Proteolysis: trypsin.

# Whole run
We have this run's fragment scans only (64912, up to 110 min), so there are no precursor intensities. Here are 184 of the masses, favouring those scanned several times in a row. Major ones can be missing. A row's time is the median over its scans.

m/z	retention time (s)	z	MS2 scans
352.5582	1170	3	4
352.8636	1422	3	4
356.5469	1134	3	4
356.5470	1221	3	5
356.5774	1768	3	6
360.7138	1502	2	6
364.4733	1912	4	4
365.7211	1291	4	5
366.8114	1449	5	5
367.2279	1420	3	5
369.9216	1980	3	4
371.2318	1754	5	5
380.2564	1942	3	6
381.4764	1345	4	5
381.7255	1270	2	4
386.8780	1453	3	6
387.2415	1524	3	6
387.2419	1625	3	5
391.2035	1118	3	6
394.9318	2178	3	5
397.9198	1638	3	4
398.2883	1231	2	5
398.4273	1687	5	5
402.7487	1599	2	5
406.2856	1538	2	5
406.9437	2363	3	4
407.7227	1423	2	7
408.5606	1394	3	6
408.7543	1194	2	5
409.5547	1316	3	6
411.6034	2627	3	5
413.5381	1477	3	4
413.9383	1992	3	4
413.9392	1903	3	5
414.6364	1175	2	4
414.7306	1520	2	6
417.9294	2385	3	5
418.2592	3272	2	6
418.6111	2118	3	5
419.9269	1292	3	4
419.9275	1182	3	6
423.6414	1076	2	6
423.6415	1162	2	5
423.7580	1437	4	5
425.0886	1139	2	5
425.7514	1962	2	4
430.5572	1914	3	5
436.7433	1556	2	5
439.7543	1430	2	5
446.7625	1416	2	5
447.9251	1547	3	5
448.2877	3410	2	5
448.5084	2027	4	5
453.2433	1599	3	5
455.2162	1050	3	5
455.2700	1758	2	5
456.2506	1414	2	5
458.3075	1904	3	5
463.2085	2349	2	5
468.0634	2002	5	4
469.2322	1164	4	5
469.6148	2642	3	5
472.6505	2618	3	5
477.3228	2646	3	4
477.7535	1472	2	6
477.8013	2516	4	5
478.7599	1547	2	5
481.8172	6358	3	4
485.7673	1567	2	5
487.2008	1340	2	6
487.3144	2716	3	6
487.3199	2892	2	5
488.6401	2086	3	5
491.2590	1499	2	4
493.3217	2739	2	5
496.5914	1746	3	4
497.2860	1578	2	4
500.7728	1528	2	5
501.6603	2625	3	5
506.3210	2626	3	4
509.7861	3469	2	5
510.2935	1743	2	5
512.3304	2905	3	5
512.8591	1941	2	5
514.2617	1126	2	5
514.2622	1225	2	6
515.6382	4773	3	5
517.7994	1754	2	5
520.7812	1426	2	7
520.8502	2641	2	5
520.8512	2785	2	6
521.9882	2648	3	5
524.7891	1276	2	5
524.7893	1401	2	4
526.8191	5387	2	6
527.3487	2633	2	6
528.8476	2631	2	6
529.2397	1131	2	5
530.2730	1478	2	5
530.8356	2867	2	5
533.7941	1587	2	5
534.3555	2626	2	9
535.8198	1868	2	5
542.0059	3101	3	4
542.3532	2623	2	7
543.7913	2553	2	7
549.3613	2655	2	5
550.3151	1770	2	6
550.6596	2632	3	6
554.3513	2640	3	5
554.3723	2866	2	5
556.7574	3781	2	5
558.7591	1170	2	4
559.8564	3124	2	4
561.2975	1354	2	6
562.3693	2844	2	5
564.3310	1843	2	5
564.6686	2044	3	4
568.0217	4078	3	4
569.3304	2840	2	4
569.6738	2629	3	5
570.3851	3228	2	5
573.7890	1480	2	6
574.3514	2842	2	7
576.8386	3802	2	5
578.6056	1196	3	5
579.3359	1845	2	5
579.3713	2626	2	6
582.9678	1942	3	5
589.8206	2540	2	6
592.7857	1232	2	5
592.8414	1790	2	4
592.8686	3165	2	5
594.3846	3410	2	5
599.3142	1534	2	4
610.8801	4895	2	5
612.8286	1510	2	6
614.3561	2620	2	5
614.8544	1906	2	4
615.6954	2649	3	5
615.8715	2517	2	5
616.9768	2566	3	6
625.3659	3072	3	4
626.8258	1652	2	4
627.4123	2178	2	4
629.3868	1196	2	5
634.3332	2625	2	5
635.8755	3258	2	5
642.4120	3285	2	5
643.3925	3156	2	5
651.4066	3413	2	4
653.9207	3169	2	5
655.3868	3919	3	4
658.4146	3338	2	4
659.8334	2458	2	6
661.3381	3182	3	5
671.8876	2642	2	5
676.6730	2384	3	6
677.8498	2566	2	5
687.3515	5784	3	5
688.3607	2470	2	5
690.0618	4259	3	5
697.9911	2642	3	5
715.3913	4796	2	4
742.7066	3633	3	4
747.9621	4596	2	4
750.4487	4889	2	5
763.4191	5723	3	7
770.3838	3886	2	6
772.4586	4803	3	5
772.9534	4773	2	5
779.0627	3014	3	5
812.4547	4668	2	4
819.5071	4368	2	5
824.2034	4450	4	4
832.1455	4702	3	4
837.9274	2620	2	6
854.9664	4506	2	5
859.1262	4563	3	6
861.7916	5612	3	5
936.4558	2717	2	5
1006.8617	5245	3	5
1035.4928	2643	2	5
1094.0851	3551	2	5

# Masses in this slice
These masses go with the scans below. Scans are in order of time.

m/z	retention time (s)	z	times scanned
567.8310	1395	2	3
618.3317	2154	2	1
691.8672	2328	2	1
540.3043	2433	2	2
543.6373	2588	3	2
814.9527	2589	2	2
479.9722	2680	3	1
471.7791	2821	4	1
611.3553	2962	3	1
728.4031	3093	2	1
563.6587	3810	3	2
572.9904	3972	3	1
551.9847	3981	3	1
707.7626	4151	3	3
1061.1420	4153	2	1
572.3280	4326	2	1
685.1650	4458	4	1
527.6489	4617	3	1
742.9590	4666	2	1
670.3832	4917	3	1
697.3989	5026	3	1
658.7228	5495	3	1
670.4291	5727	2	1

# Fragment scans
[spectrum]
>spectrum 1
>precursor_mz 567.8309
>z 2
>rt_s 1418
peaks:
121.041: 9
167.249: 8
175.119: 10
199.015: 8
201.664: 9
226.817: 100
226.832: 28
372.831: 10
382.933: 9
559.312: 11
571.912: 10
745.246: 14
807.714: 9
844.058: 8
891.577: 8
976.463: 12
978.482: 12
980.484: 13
Peptide call: no confident match

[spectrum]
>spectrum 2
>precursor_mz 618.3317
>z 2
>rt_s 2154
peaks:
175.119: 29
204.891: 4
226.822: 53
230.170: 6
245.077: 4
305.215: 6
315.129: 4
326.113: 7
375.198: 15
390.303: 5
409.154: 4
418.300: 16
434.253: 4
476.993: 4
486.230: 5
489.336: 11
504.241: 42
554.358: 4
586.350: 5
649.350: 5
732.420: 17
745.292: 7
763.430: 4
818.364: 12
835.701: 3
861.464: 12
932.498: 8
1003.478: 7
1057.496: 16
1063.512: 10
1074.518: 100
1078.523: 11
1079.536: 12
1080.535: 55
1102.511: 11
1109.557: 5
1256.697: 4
Peptide call: (+304.21)-LAQDEAER
Confidence: 90%
Ions assigned: y1 175.119, whole tag 305.215, int(AQD) 315.129, y3 375.198, a1 390.303, b1 418.300, y4-H2O 486.230, b2 489.336, y4 504.241, b4 732.420, y7 818.364, b5 861.464, b6 932.498

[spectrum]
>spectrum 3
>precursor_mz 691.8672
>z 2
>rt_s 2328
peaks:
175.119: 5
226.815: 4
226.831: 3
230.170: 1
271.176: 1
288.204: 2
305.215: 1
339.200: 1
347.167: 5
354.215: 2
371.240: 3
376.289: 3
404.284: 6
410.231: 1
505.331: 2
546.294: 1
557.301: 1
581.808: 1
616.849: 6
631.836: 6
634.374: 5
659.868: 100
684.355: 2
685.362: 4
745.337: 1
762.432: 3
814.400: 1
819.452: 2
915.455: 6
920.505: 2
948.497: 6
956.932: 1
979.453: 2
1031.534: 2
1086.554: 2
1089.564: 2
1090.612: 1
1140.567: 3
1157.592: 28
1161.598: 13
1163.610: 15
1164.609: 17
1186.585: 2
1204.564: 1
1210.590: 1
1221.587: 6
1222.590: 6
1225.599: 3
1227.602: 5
Peptide call: (+304.21)-VTEQGEM(+15.99)IR
Confidence: 90%
Ions assigned: y1 175.119, y2-NH3 271.176, y2 288.204, whole tag 305.215, y3-CH4SO 371.240, a1 376.289, b1 404.284, b2 505.331, y5-CH4SO 557.301, b3 634.374, precursor-CH4SO^2 659.868, y6-CH4SO 685.362, b4 762.432, b5 819.452, y8-CH4SO 915.455, a6 920.505, b6 948.497, y8 979.453, b7-CH4SO 1031.534

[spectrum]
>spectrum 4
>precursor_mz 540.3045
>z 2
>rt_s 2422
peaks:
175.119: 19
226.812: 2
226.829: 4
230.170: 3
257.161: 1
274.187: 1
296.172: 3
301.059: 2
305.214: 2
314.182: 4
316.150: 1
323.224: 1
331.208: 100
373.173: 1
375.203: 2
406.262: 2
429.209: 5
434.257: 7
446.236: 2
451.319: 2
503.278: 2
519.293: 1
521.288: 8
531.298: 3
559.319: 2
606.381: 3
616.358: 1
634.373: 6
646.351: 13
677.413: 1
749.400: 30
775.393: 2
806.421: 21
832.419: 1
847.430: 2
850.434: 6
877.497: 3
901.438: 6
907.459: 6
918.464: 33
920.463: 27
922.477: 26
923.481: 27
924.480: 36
Peptide call: (+304.21)-ESLDGVR
Confidence: 99%
Ions assigned: y1 175.119, y2-NH3 257.161, y2 274.187, whole tag 305.214, y3-NH3 314.182, int(SLD) 316.150, y3 331.208, int(SLDG) 373.173, a1 406.262, y4-NH3 429.209, b1 434.257, y4 446.236, b2-H2O 503.278, b2 521.288, precursor-H2O^2 531.298, y5 559.319, a3 606.381, b3-H2O 616.358, b3 634.373, y6 646.351, b4 749.400, b5 806.421

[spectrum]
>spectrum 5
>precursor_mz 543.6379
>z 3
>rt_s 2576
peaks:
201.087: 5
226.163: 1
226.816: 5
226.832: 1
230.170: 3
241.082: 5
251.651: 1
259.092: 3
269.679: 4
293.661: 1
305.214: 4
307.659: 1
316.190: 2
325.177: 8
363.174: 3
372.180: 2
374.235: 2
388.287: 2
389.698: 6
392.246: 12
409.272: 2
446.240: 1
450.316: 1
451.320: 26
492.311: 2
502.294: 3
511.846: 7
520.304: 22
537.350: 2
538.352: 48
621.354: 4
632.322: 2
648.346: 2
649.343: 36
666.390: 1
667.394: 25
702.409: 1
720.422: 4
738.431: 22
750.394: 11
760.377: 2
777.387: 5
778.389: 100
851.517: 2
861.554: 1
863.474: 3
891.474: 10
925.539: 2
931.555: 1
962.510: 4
Peptide call: (+304.21)-SQEEIAESK(+304.21)
Confidence: 99%
Ions assigned: int(AE) 201.087, y1^2 226.163, int(EE-H2O) 241.082, int(EE) 259.092, y2^2 269.679, whole tag 305.214, b1 392.246, y1 451.320, a2 492.311, b2-H2O 502.294, b2 520.304, y2 538.352, a3 621.354, b3-NH3 632.322, b3 649.343, y3 667.394, y4-H2O 720.422, y4 738.431, a4 750.394, b4-H2O 760.377, b4 778.389, y5 851.517, a5 863.474, b5 891.474, b6 962.510

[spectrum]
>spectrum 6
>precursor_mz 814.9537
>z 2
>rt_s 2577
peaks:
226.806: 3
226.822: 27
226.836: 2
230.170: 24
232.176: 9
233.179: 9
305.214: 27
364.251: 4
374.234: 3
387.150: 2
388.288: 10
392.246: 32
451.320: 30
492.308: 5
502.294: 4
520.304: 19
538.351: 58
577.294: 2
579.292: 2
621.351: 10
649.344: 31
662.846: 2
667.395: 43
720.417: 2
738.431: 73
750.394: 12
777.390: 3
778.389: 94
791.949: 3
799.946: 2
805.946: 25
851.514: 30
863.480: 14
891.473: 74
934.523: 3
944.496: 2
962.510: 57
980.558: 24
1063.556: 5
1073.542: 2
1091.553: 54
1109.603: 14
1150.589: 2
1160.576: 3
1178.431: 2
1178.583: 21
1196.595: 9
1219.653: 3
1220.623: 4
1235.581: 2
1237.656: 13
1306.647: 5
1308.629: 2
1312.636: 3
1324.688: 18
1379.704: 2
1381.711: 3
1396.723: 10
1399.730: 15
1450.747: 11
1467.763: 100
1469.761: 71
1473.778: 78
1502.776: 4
The same neutral mass as scan 5, in a different charge state and at about the same time. Shared peaks include that scan's b4, b5, b6, y1, y2, y3, y4 and y5.
Peptide call: (+304.21)-SQEEIAESK(+304.21)
Confidence: 99%
Ions assigned: whole tag 305.214, a1 364.251, int(QEE) 387.150, b1 392.246, y1 451.320, a2 492.308, b2-H2O 502.294, b2 520.304, y2 538.351, a3 621.351, b3 649.344, y3 667.395, y4-H2O 720.417, y4 738.431, a4 750.394, b4 778.389, precursor-H2O^2 805.946, y5 851.514, a5 863.480, b5 891.473, b6-H2O 944.496, b6 962.510, y6 980.558, a7 1063.556, b7-H2O 1073.542, b7 1091.553, y7 1109.603, a8 1150.589, b8-H2O 1160.576, b8 1178.583, y8-H2O 1219.653, y8-NH3 1220.623, y8 1237.656

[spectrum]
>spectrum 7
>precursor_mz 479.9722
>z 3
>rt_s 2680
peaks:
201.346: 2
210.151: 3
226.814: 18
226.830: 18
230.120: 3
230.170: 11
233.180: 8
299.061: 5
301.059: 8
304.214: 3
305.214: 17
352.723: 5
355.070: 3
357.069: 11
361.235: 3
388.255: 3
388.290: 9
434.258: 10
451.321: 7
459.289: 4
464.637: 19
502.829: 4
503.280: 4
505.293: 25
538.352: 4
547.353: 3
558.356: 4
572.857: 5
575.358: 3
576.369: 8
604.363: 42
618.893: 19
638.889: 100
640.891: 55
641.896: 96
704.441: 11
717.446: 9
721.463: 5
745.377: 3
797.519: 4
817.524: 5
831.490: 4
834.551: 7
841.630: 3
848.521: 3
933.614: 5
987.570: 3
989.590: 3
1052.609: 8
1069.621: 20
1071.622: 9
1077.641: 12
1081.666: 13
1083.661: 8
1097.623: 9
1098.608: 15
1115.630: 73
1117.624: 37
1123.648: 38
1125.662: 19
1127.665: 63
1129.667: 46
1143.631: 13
Peptide call: (+304.21)-T(+27.99)AVINK(+304.21)R
Confidence: 40%
Next best: anything else, 60%
Ions assigned: y2^2 304.214, whole tag 305.214, y3-NH3^2 352.723, y3^2 361.235, b1 434.258, y6^2 502.829, b2 505.293, a3 576.369, b3 604.363, y3-NH3 704.441, b4 717.446, y3 721.463, y4-NH3 817.524, b5 831.490, y4 834.551, y5 933.614

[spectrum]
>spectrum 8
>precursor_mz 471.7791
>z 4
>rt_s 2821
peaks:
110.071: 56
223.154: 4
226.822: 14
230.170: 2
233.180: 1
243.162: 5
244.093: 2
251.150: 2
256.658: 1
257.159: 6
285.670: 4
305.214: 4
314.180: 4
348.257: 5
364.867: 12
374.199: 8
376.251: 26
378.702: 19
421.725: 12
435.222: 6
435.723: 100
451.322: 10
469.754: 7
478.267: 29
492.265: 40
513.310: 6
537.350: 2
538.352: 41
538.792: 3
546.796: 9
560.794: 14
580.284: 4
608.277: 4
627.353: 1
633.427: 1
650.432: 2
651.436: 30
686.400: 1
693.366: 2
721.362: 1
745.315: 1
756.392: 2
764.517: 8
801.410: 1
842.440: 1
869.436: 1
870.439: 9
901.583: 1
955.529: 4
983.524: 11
Peptide call: (+304.21)-AHGGENIHIISK(+304.21)
Confidence: 99%
Ions assigned: imm(H) 110.071, int(IH-CO) 223.154, int(EN) 244.093, int(IH) 251.150, b2^2 257.159, b3^2 285.670, whole tag 305.214, b4^2 314.180, a1 348.257, b8^3 374.199, b1 376.251, b5^2 378.702, b6^2 435.723, y1 451.322, b7^2 492.265, b2 513.310, y2 538.352, b8^2 560.794, b4 627.353, y3-H2O 633.427, y3 651.436, y10^2 686.400, b5 756.392, y4 764.517, a6 842.440, b6 870.439, y5 901.583, a7 955.529, b7 983.524

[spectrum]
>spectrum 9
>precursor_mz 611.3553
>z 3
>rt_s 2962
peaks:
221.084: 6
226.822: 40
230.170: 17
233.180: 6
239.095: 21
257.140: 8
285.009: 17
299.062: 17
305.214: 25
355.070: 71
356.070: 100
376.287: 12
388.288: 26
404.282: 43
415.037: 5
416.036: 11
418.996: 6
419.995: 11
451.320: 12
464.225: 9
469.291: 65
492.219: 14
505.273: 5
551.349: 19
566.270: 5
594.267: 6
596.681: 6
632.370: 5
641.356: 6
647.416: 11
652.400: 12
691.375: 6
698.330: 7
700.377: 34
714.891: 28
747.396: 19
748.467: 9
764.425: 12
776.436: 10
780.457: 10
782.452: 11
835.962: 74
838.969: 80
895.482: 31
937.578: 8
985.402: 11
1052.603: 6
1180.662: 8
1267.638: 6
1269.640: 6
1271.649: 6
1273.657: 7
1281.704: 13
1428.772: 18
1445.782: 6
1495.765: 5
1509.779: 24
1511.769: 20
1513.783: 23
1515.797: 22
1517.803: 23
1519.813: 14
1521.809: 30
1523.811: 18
Peptide call: (+304.21)-VFTQDATTGRK(+304.21)
Confidence: 99%
Ions assigned: whole tag 305.214, a1 376.287, b1 404.282, y1 451.320, y6^2 469.291, b2 551.349, y9^2 641.356, y3-NH3 647.416, b3 652.400, b10^2 691.375, y10^2 714.891, y4-NH3 748.467, b4 780.457, b5 895.482, y6 937.578, y7 1052.603, y8 1180.662, y9 1281.704, y10 1428.772

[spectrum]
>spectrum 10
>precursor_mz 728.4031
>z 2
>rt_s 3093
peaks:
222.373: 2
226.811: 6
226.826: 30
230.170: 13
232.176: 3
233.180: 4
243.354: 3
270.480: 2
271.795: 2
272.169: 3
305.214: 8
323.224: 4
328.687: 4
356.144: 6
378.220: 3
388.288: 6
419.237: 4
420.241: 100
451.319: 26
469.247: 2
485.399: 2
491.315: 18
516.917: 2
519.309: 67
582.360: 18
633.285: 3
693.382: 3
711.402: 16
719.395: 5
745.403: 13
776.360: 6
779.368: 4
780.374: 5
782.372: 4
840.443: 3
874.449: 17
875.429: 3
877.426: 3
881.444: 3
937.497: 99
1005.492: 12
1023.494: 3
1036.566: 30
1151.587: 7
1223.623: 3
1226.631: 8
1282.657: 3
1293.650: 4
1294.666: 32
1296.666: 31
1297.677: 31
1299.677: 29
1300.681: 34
Peptide call: (+304.21)-DVPEEMK(+304.21)
Confidence: 99%
Ions assigned: whole tag 305.214, int(PEE) 356.144, b1 420.241, y1 451.319, y5^2 469.247, a2 491.315, b2 519.309, y2 582.360, y3 711.402, precursor-H2O^2 719.395, b4 745.403, y4 840.443, b5 874.449, y5 937.497, b6 1005.492, y6 1036.566

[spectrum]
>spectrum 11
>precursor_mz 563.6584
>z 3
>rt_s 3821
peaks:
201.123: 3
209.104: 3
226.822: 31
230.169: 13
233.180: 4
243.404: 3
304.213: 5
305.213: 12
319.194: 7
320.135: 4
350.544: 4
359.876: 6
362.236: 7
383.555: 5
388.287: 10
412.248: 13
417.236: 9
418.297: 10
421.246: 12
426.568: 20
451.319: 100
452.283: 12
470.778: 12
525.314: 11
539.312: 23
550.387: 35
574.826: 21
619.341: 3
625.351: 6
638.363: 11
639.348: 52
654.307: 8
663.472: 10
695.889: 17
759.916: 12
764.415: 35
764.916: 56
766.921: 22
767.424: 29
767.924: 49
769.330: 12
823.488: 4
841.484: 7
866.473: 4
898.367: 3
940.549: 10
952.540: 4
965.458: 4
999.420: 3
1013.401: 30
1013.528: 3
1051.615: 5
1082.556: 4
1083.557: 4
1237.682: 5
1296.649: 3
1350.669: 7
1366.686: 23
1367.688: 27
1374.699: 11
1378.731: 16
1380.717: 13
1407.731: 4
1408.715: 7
Peptide call: (+304.21)-FWVESEK(+304.21)R
Confidence: 90%
Ions assigned: y2^2 304.213, whole tag 305.213, y4^2 412.248, b1 452.283, y7^2 619.341, b2 638.363, y4 823.488, b4 866.473, y5 952.540, y6 1051.615, b6 1082.556, b6 M+1 1083.557, y7 1237.682

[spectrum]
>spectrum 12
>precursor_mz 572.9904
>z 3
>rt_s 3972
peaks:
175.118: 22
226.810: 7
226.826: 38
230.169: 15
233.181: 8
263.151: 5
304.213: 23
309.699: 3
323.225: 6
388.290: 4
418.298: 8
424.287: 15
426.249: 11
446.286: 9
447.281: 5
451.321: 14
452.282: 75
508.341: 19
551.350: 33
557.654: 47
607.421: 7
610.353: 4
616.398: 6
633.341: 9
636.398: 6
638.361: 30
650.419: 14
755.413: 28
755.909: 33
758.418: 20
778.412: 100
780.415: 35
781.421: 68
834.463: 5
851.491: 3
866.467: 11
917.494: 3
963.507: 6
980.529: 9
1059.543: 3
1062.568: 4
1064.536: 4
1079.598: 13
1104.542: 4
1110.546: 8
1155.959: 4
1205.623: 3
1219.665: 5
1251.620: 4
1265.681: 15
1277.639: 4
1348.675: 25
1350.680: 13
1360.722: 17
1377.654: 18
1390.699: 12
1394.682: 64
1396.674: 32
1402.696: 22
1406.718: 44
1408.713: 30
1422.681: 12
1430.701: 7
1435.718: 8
Against scan 11, this peptide measures about 28.00 Da heavier. Recurring here: scan 11's b1, b2, b4 and y2^2. Moved by the same mass, divided by the ion's charge: scan 11's b6 to 1110.546, y4 to 851.491, y4^2 to 426.249, y5 to 980.529, y6 to 1079.598.
Peptide call: (+304.21)-FWVES(+27.99)EK(+304.21)R
Confidence: 90%
Ions assigned: y1 175.118, y2^2 304.213, a1 424.287, y4^2 426.249, b1 452.282, y2 607.421, y7^2 633.341, b2 638.361, y4-NH3 834.463, y4 851.491, b4 866.467, y5 980.529, y6-NH3 1062.568, y6 1079.598, b6 1110.546, y7 1265.681

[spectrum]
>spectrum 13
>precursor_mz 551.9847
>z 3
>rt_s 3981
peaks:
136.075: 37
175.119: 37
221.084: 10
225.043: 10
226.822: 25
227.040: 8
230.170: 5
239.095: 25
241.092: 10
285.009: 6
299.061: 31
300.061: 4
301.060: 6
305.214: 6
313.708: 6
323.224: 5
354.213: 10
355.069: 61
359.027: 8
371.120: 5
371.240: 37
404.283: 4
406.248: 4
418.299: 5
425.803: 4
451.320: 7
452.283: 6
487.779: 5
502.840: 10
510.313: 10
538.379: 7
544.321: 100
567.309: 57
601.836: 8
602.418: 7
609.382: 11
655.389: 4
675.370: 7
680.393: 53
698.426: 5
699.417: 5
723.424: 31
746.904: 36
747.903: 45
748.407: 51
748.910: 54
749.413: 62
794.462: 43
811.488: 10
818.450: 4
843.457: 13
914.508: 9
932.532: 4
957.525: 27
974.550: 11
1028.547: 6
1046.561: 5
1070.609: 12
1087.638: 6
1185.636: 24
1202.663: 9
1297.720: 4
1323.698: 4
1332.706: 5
Peptide call: (+304.21)-FDLYANVRPVR
Confidence: 99%
Ions assigned: imm(Y) 136.075, y1 175.119, whole tag 305.214, y5^2 313.708, y3-NH3 354.213, y3 371.240, y7^2 406.248, b1 452.283, y8^2 487.779, y4-NH3 510.313, y9^2 544.321, b2 567.309, y10^2 601.836, y5-NH3 609.382, b3 680.393, y6-NH3 723.424, y7-NH3 794.462, y7 811.488, b4 843.457, y8-NH3 957.525, y8 974.550, y9-NH3 1070.609, y9 1087.638, y10-NH3 1185.636, y10 1202.663

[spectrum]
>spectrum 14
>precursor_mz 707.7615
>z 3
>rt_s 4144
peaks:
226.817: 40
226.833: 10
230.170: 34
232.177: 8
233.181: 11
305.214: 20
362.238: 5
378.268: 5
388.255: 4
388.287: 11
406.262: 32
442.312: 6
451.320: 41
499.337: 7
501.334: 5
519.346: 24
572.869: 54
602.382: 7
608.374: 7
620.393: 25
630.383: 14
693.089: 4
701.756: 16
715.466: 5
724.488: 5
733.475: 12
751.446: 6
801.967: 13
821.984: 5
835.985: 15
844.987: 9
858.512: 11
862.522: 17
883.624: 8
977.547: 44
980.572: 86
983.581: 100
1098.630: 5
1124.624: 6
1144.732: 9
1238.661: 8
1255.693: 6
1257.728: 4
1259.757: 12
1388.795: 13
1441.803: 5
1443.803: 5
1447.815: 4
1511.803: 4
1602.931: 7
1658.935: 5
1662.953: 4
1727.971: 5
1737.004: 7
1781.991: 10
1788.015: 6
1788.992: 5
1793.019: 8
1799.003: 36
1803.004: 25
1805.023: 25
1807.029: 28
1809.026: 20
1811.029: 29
Peptide call: (+304.21)-TITLEDFNK(+304.21)K(+304.21)
Confidence: 99%
Ions assigned: whole tag 305.214, a1 378.268, b1 406.262, y2^2 442.312, y1 451.320, y3^2 499.337, b2-H2O 501.334, b2 519.346, y4^2 572.869, b3-H2O 602.382, b3 620.393, y5^2 630.383, precursor-H2O^3 701.756, b4-H2O 715.466, b4 733.475, y7^2 751.446, y8^2 801.967, b9^2 835.985, y9^2 858.512, b5 862.522, y2 883.624, b6 977.547, b7 1124.624, y4 1144.732, b8 1238.661, y5 1259.757, y6 1388.795, y8 1602.931

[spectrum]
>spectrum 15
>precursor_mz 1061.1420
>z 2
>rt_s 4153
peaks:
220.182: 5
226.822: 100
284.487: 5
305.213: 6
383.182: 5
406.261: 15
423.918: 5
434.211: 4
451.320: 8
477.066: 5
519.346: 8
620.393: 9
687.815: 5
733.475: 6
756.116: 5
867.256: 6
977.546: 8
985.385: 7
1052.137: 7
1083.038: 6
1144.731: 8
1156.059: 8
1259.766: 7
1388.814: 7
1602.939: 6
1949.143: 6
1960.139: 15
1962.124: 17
Same neutral mass as scan 14, in a different charge state and at about the same time. Recurring here: scan 14's b3, b4, b6, y1, y4, y5, y6 and y8.
Peptide call: (+304.21)-TITLEDFNK(+304.21)K(+304.21)
Confidence: 99%
Ions assigned: whole tag 305.213, b1 406.261, y1 451.320, b2 519.346, b3 620.393, b4 733.475, b6 977.546, precursor-H2O^2 1052.137, y4 1144.731, y5 1259.766, y6 1388.814, y8 1602.939

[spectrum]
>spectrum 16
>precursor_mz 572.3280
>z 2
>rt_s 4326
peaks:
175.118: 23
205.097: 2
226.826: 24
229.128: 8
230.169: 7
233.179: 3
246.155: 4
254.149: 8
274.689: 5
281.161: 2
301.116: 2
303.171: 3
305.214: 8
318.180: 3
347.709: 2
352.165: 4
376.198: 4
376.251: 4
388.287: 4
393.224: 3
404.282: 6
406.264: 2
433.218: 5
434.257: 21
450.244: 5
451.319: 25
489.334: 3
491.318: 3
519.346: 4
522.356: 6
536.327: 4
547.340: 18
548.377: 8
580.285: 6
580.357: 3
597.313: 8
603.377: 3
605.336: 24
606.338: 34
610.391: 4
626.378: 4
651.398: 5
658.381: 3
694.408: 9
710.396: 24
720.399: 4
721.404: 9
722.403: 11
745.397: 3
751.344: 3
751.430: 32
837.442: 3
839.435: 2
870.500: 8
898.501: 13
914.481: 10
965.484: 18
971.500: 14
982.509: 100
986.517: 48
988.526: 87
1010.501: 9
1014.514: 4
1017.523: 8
Peptide call: (+304.21)-EIFGFAR
Confidence: 99%
Ions assigned: y1 175.118, y2-NH3 229.128, y2 246.155, whole tag 305.214, int(IFG) 318.180, int(FGF) 352.165, y3-NH3 376.198, y3 393.224, a1 406.264, y4-NH3 433.218, b1 434.257, y4 450.244, a2 519.346, b2 547.340, y5-NH3 580.285, y5 597.313, b3 694.408, y6 710.396, b4 751.430, a5 870.500, b5 898.501

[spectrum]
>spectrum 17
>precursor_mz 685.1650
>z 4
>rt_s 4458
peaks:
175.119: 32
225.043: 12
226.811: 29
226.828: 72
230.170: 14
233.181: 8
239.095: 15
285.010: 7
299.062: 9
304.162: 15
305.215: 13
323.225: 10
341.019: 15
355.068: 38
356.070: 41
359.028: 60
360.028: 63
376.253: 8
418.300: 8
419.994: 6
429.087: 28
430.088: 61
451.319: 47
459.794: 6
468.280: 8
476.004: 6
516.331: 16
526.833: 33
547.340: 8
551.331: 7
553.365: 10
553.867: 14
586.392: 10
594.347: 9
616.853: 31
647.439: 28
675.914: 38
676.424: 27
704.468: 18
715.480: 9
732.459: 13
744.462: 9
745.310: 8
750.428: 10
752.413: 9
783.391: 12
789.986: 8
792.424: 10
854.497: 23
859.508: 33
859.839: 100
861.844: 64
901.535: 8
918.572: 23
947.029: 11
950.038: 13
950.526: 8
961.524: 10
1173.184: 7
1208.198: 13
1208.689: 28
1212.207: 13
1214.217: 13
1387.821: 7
Peptide call: (+304.21)-SK(+304.21)LDLNALNELPK(+304.21)VDR
Confidence: 90%
Ions assigned: y1 175.119, whole tag 305.215, y5^2 459.794, y6^2 516.331, b4^2 526.833, b7^2 675.914, b8^2 732.459, y5-NH3 901.535, y5 918.572, y9 1387.821

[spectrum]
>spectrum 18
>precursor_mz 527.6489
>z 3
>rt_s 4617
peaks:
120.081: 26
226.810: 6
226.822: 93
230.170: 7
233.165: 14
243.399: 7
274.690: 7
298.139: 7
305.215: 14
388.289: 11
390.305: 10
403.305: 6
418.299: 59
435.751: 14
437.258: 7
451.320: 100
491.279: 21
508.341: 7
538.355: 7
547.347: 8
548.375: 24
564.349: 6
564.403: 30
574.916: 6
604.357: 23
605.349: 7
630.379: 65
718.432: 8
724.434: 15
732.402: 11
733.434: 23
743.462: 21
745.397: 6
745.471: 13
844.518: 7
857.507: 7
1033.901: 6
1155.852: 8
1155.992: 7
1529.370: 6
Peptide call: (+304.21)-LPDLNC(+57.02)LK(+304.21)
Confidence: 99%
Ions assigned: whole tag 305.215, a1 390.305, b1 418.299, y1 451.320, y2 564.403, b3 630.379, y3 724.434, b4 743.462, b5 857.507

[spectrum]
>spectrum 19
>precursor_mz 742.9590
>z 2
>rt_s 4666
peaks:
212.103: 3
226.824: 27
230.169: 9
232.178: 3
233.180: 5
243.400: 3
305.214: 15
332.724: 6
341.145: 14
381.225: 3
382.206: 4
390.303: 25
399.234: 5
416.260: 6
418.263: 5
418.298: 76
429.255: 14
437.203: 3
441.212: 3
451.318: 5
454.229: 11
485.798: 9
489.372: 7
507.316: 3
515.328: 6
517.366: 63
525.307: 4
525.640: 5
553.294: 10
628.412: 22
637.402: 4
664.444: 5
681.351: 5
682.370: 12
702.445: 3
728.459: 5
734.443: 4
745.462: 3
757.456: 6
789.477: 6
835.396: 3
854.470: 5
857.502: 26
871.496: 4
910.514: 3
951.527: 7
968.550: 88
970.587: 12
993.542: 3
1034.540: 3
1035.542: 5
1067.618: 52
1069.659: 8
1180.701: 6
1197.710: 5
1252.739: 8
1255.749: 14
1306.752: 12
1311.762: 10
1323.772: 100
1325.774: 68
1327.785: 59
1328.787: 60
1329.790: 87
Peptide call: (+304.21)-IVPNELVQLR
Confidence: 99%
Ions assigned: int(PN) 212.103, whole tag 305.214, int(PNE) 341.145, a1 390.303, y3-NH3 399.234, y3 416.260, b1 418.298, int(PNEL) 454.229, a2 489.372, y4 515.328, b2 517.366, y9-H2O^2 525.307, int(PNELV) 553.294, y5 628.412, int(PNELVQ) 681.351, b4 728.459, precursor-NH3^2 734.443, y6 757.456, y7-NH3 854.470, b5 857.502, y7 871.496, y8-NH3 951.527, y8 968.550, b6 970.587, y9 1067.618, b7 1069.659, b8 1197.710

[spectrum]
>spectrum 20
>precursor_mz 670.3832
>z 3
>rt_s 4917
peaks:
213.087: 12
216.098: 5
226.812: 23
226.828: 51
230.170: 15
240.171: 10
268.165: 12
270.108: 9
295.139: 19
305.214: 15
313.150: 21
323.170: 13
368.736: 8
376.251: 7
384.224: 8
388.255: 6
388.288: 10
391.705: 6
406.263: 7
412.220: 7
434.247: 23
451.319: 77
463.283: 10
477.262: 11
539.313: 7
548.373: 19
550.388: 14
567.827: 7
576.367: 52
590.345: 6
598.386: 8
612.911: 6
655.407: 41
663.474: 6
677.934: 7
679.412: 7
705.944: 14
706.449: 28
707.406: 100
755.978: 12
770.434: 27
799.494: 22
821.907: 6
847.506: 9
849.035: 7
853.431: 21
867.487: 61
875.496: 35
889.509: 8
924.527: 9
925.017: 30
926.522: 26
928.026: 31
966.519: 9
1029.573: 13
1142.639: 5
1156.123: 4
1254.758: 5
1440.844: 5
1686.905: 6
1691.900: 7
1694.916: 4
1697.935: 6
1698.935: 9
Peptide call: (+304.21)-TGLMPAPGLPN(+0.98)GFK(+304.21)
Confidence: 99%
Ions assigned: int(PN(+0.98)) 213.087, int(PGL) 268.165, int(PN(+0.98)G) 270.108, whole tag 305.214, int(PAPG) 323.170, b1 406.263, y5^2 434.247, y1 451.319, b2 463.283, a3 548.373, y8^2 567.827, b3 576.367, y2 598.386, y3 655.407, a4 679.412, b4 707.406, y4 770.434, a6 847.506, y5 867.487, b6 875.496, b8 1029.573

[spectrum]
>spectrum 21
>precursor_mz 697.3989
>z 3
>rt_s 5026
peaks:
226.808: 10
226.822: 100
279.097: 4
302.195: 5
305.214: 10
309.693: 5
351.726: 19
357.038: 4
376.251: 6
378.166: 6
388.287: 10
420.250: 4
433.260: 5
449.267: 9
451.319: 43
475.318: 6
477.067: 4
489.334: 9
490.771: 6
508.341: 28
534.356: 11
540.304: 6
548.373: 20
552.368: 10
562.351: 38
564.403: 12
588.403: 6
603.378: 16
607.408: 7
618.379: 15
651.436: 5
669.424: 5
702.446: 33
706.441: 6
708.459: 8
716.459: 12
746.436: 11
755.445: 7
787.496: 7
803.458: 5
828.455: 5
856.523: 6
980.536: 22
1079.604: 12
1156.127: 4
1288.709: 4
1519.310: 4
Peptide call: (+304.21)-GLQVYDVMATTVGK(+304.21)
Confidence: 99%
Ions assigned: whole tag 305.214, int(VYD) 378.166, y1 451.319, b2 475.318, y2 508.341, b3 603.378, y3 607.408, b4 702.446, y4 708.459, b6 980.536, b7 1079.604

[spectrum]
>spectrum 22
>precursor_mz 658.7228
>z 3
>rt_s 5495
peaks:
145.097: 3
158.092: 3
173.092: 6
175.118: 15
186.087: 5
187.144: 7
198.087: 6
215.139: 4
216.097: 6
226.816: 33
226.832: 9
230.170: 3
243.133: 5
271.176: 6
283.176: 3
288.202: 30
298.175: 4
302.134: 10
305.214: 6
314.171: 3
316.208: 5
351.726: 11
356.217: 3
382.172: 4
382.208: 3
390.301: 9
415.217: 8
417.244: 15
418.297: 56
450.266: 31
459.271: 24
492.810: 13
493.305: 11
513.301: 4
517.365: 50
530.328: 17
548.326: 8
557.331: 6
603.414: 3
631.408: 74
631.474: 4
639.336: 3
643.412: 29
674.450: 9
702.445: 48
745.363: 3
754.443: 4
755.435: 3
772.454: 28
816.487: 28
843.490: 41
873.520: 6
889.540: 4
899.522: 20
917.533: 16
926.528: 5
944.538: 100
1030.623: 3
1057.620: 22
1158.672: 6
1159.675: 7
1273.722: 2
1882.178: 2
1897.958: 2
Peptide call: (+304.21)-LVNANTITAELLELR
Confidence: 99%
Ions assigned: int(TA-CO) 145.097, y1-NH3 158.092, int(TA) 173.092, y1 175.118, int(NA) 186.087, int(TI-CO) 187.144, int(NT-H2O) 198.087, int(TI) 215.139, int(NT) 216.097, int(EL) 243.133, y2-NH3 271.176, y2 288.202, int(TAE) 302.134, whole tag 305.214, int(AEL) 314.171, int(ELL) 356.217, a1 390.301, int(ITAE) 415.217, y3 417.244, b1 418.297, y4-NH3 513.301, b2 517.365, y4 530.328, a3 603.414, b3 631.408, y5 643.412, a4 674.450, b4 702.445, y6-H2O 754.443, y6-NH3 755.435, y6 772.454, b5 816.487, y7 843.490, a6 889.540, b6-H2O 899.522, b6 917.533, y8-H2O 926.528, y8 944.538, b7 1030.623, y9 1057.620, y10 1158.672, y10 M+1 1159.675

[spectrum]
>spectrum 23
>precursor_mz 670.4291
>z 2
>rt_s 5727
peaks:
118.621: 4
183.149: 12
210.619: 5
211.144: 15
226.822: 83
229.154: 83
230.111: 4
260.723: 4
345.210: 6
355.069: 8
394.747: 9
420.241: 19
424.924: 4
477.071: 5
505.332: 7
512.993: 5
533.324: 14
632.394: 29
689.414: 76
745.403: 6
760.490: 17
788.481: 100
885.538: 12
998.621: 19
Peptide call: (+304.21)-DIVGVPIIPL
Confidence: 99%
Ions assigned: y2-H2O 211.144, y2 229.154, b1 420.241, a2 505.332, b2 533.324, b3 632.394, b4 689.414, a5 760.490, b5 788.481, b6 885.538, b7 998.621

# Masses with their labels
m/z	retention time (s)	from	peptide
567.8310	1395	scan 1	unassigned
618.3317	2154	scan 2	(+304.21)-LAQDEAER
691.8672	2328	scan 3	(+304.21)-VTEQGEM(+15.99)IR
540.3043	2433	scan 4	(+304.21)-ESLDGVR
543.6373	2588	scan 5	(+304.21)-SQEEIAESK(+304.21)
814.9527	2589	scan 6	(+304.21)-SQEEIAESK(+304.21)
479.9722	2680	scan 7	(+304.21)-T(+27.99)AVINK(+304.21)R (only a guess)
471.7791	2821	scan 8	(+304.21)-AHGGENIHIISK(+304.21)
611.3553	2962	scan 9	(+304.21)-VFTQDATTGRK(+304.21)
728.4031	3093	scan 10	(+304.21)-DVPEEMK(+304.21)
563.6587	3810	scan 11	(+304.21)-FWVESEK(+304.21)R
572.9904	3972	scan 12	(+304.21)-FWVES(+27.99)EK(+304.21)R
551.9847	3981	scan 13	(+304.21)-FDLYANVRPVR
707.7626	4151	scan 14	(+304.21)-TITLEDFNK(+304.21)K(+304.21)
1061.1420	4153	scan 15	(+304.21)-TITLEDFNK(+304.21)K(+304.21)
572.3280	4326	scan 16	(+304.21)-EIFGFAR
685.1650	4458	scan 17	(+304.21)-SK(+304.21)LDLNALNELPK(+304.21)VDR
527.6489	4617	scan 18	(+304.21)-LPDLNC(+57.02)LK(+304.21)
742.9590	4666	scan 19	(+304.21)-IVPNELVQLR
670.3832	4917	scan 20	(+304.21)-TGLMPAPGLPN(+0.98)GFK(+304.21)
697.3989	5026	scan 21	(+304.21)-GLQVYDVMATTVGK(+304.21)
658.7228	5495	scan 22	(+304.21)-LVNANTITAELLELR
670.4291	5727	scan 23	(+304.21)-DIVGVPIIPL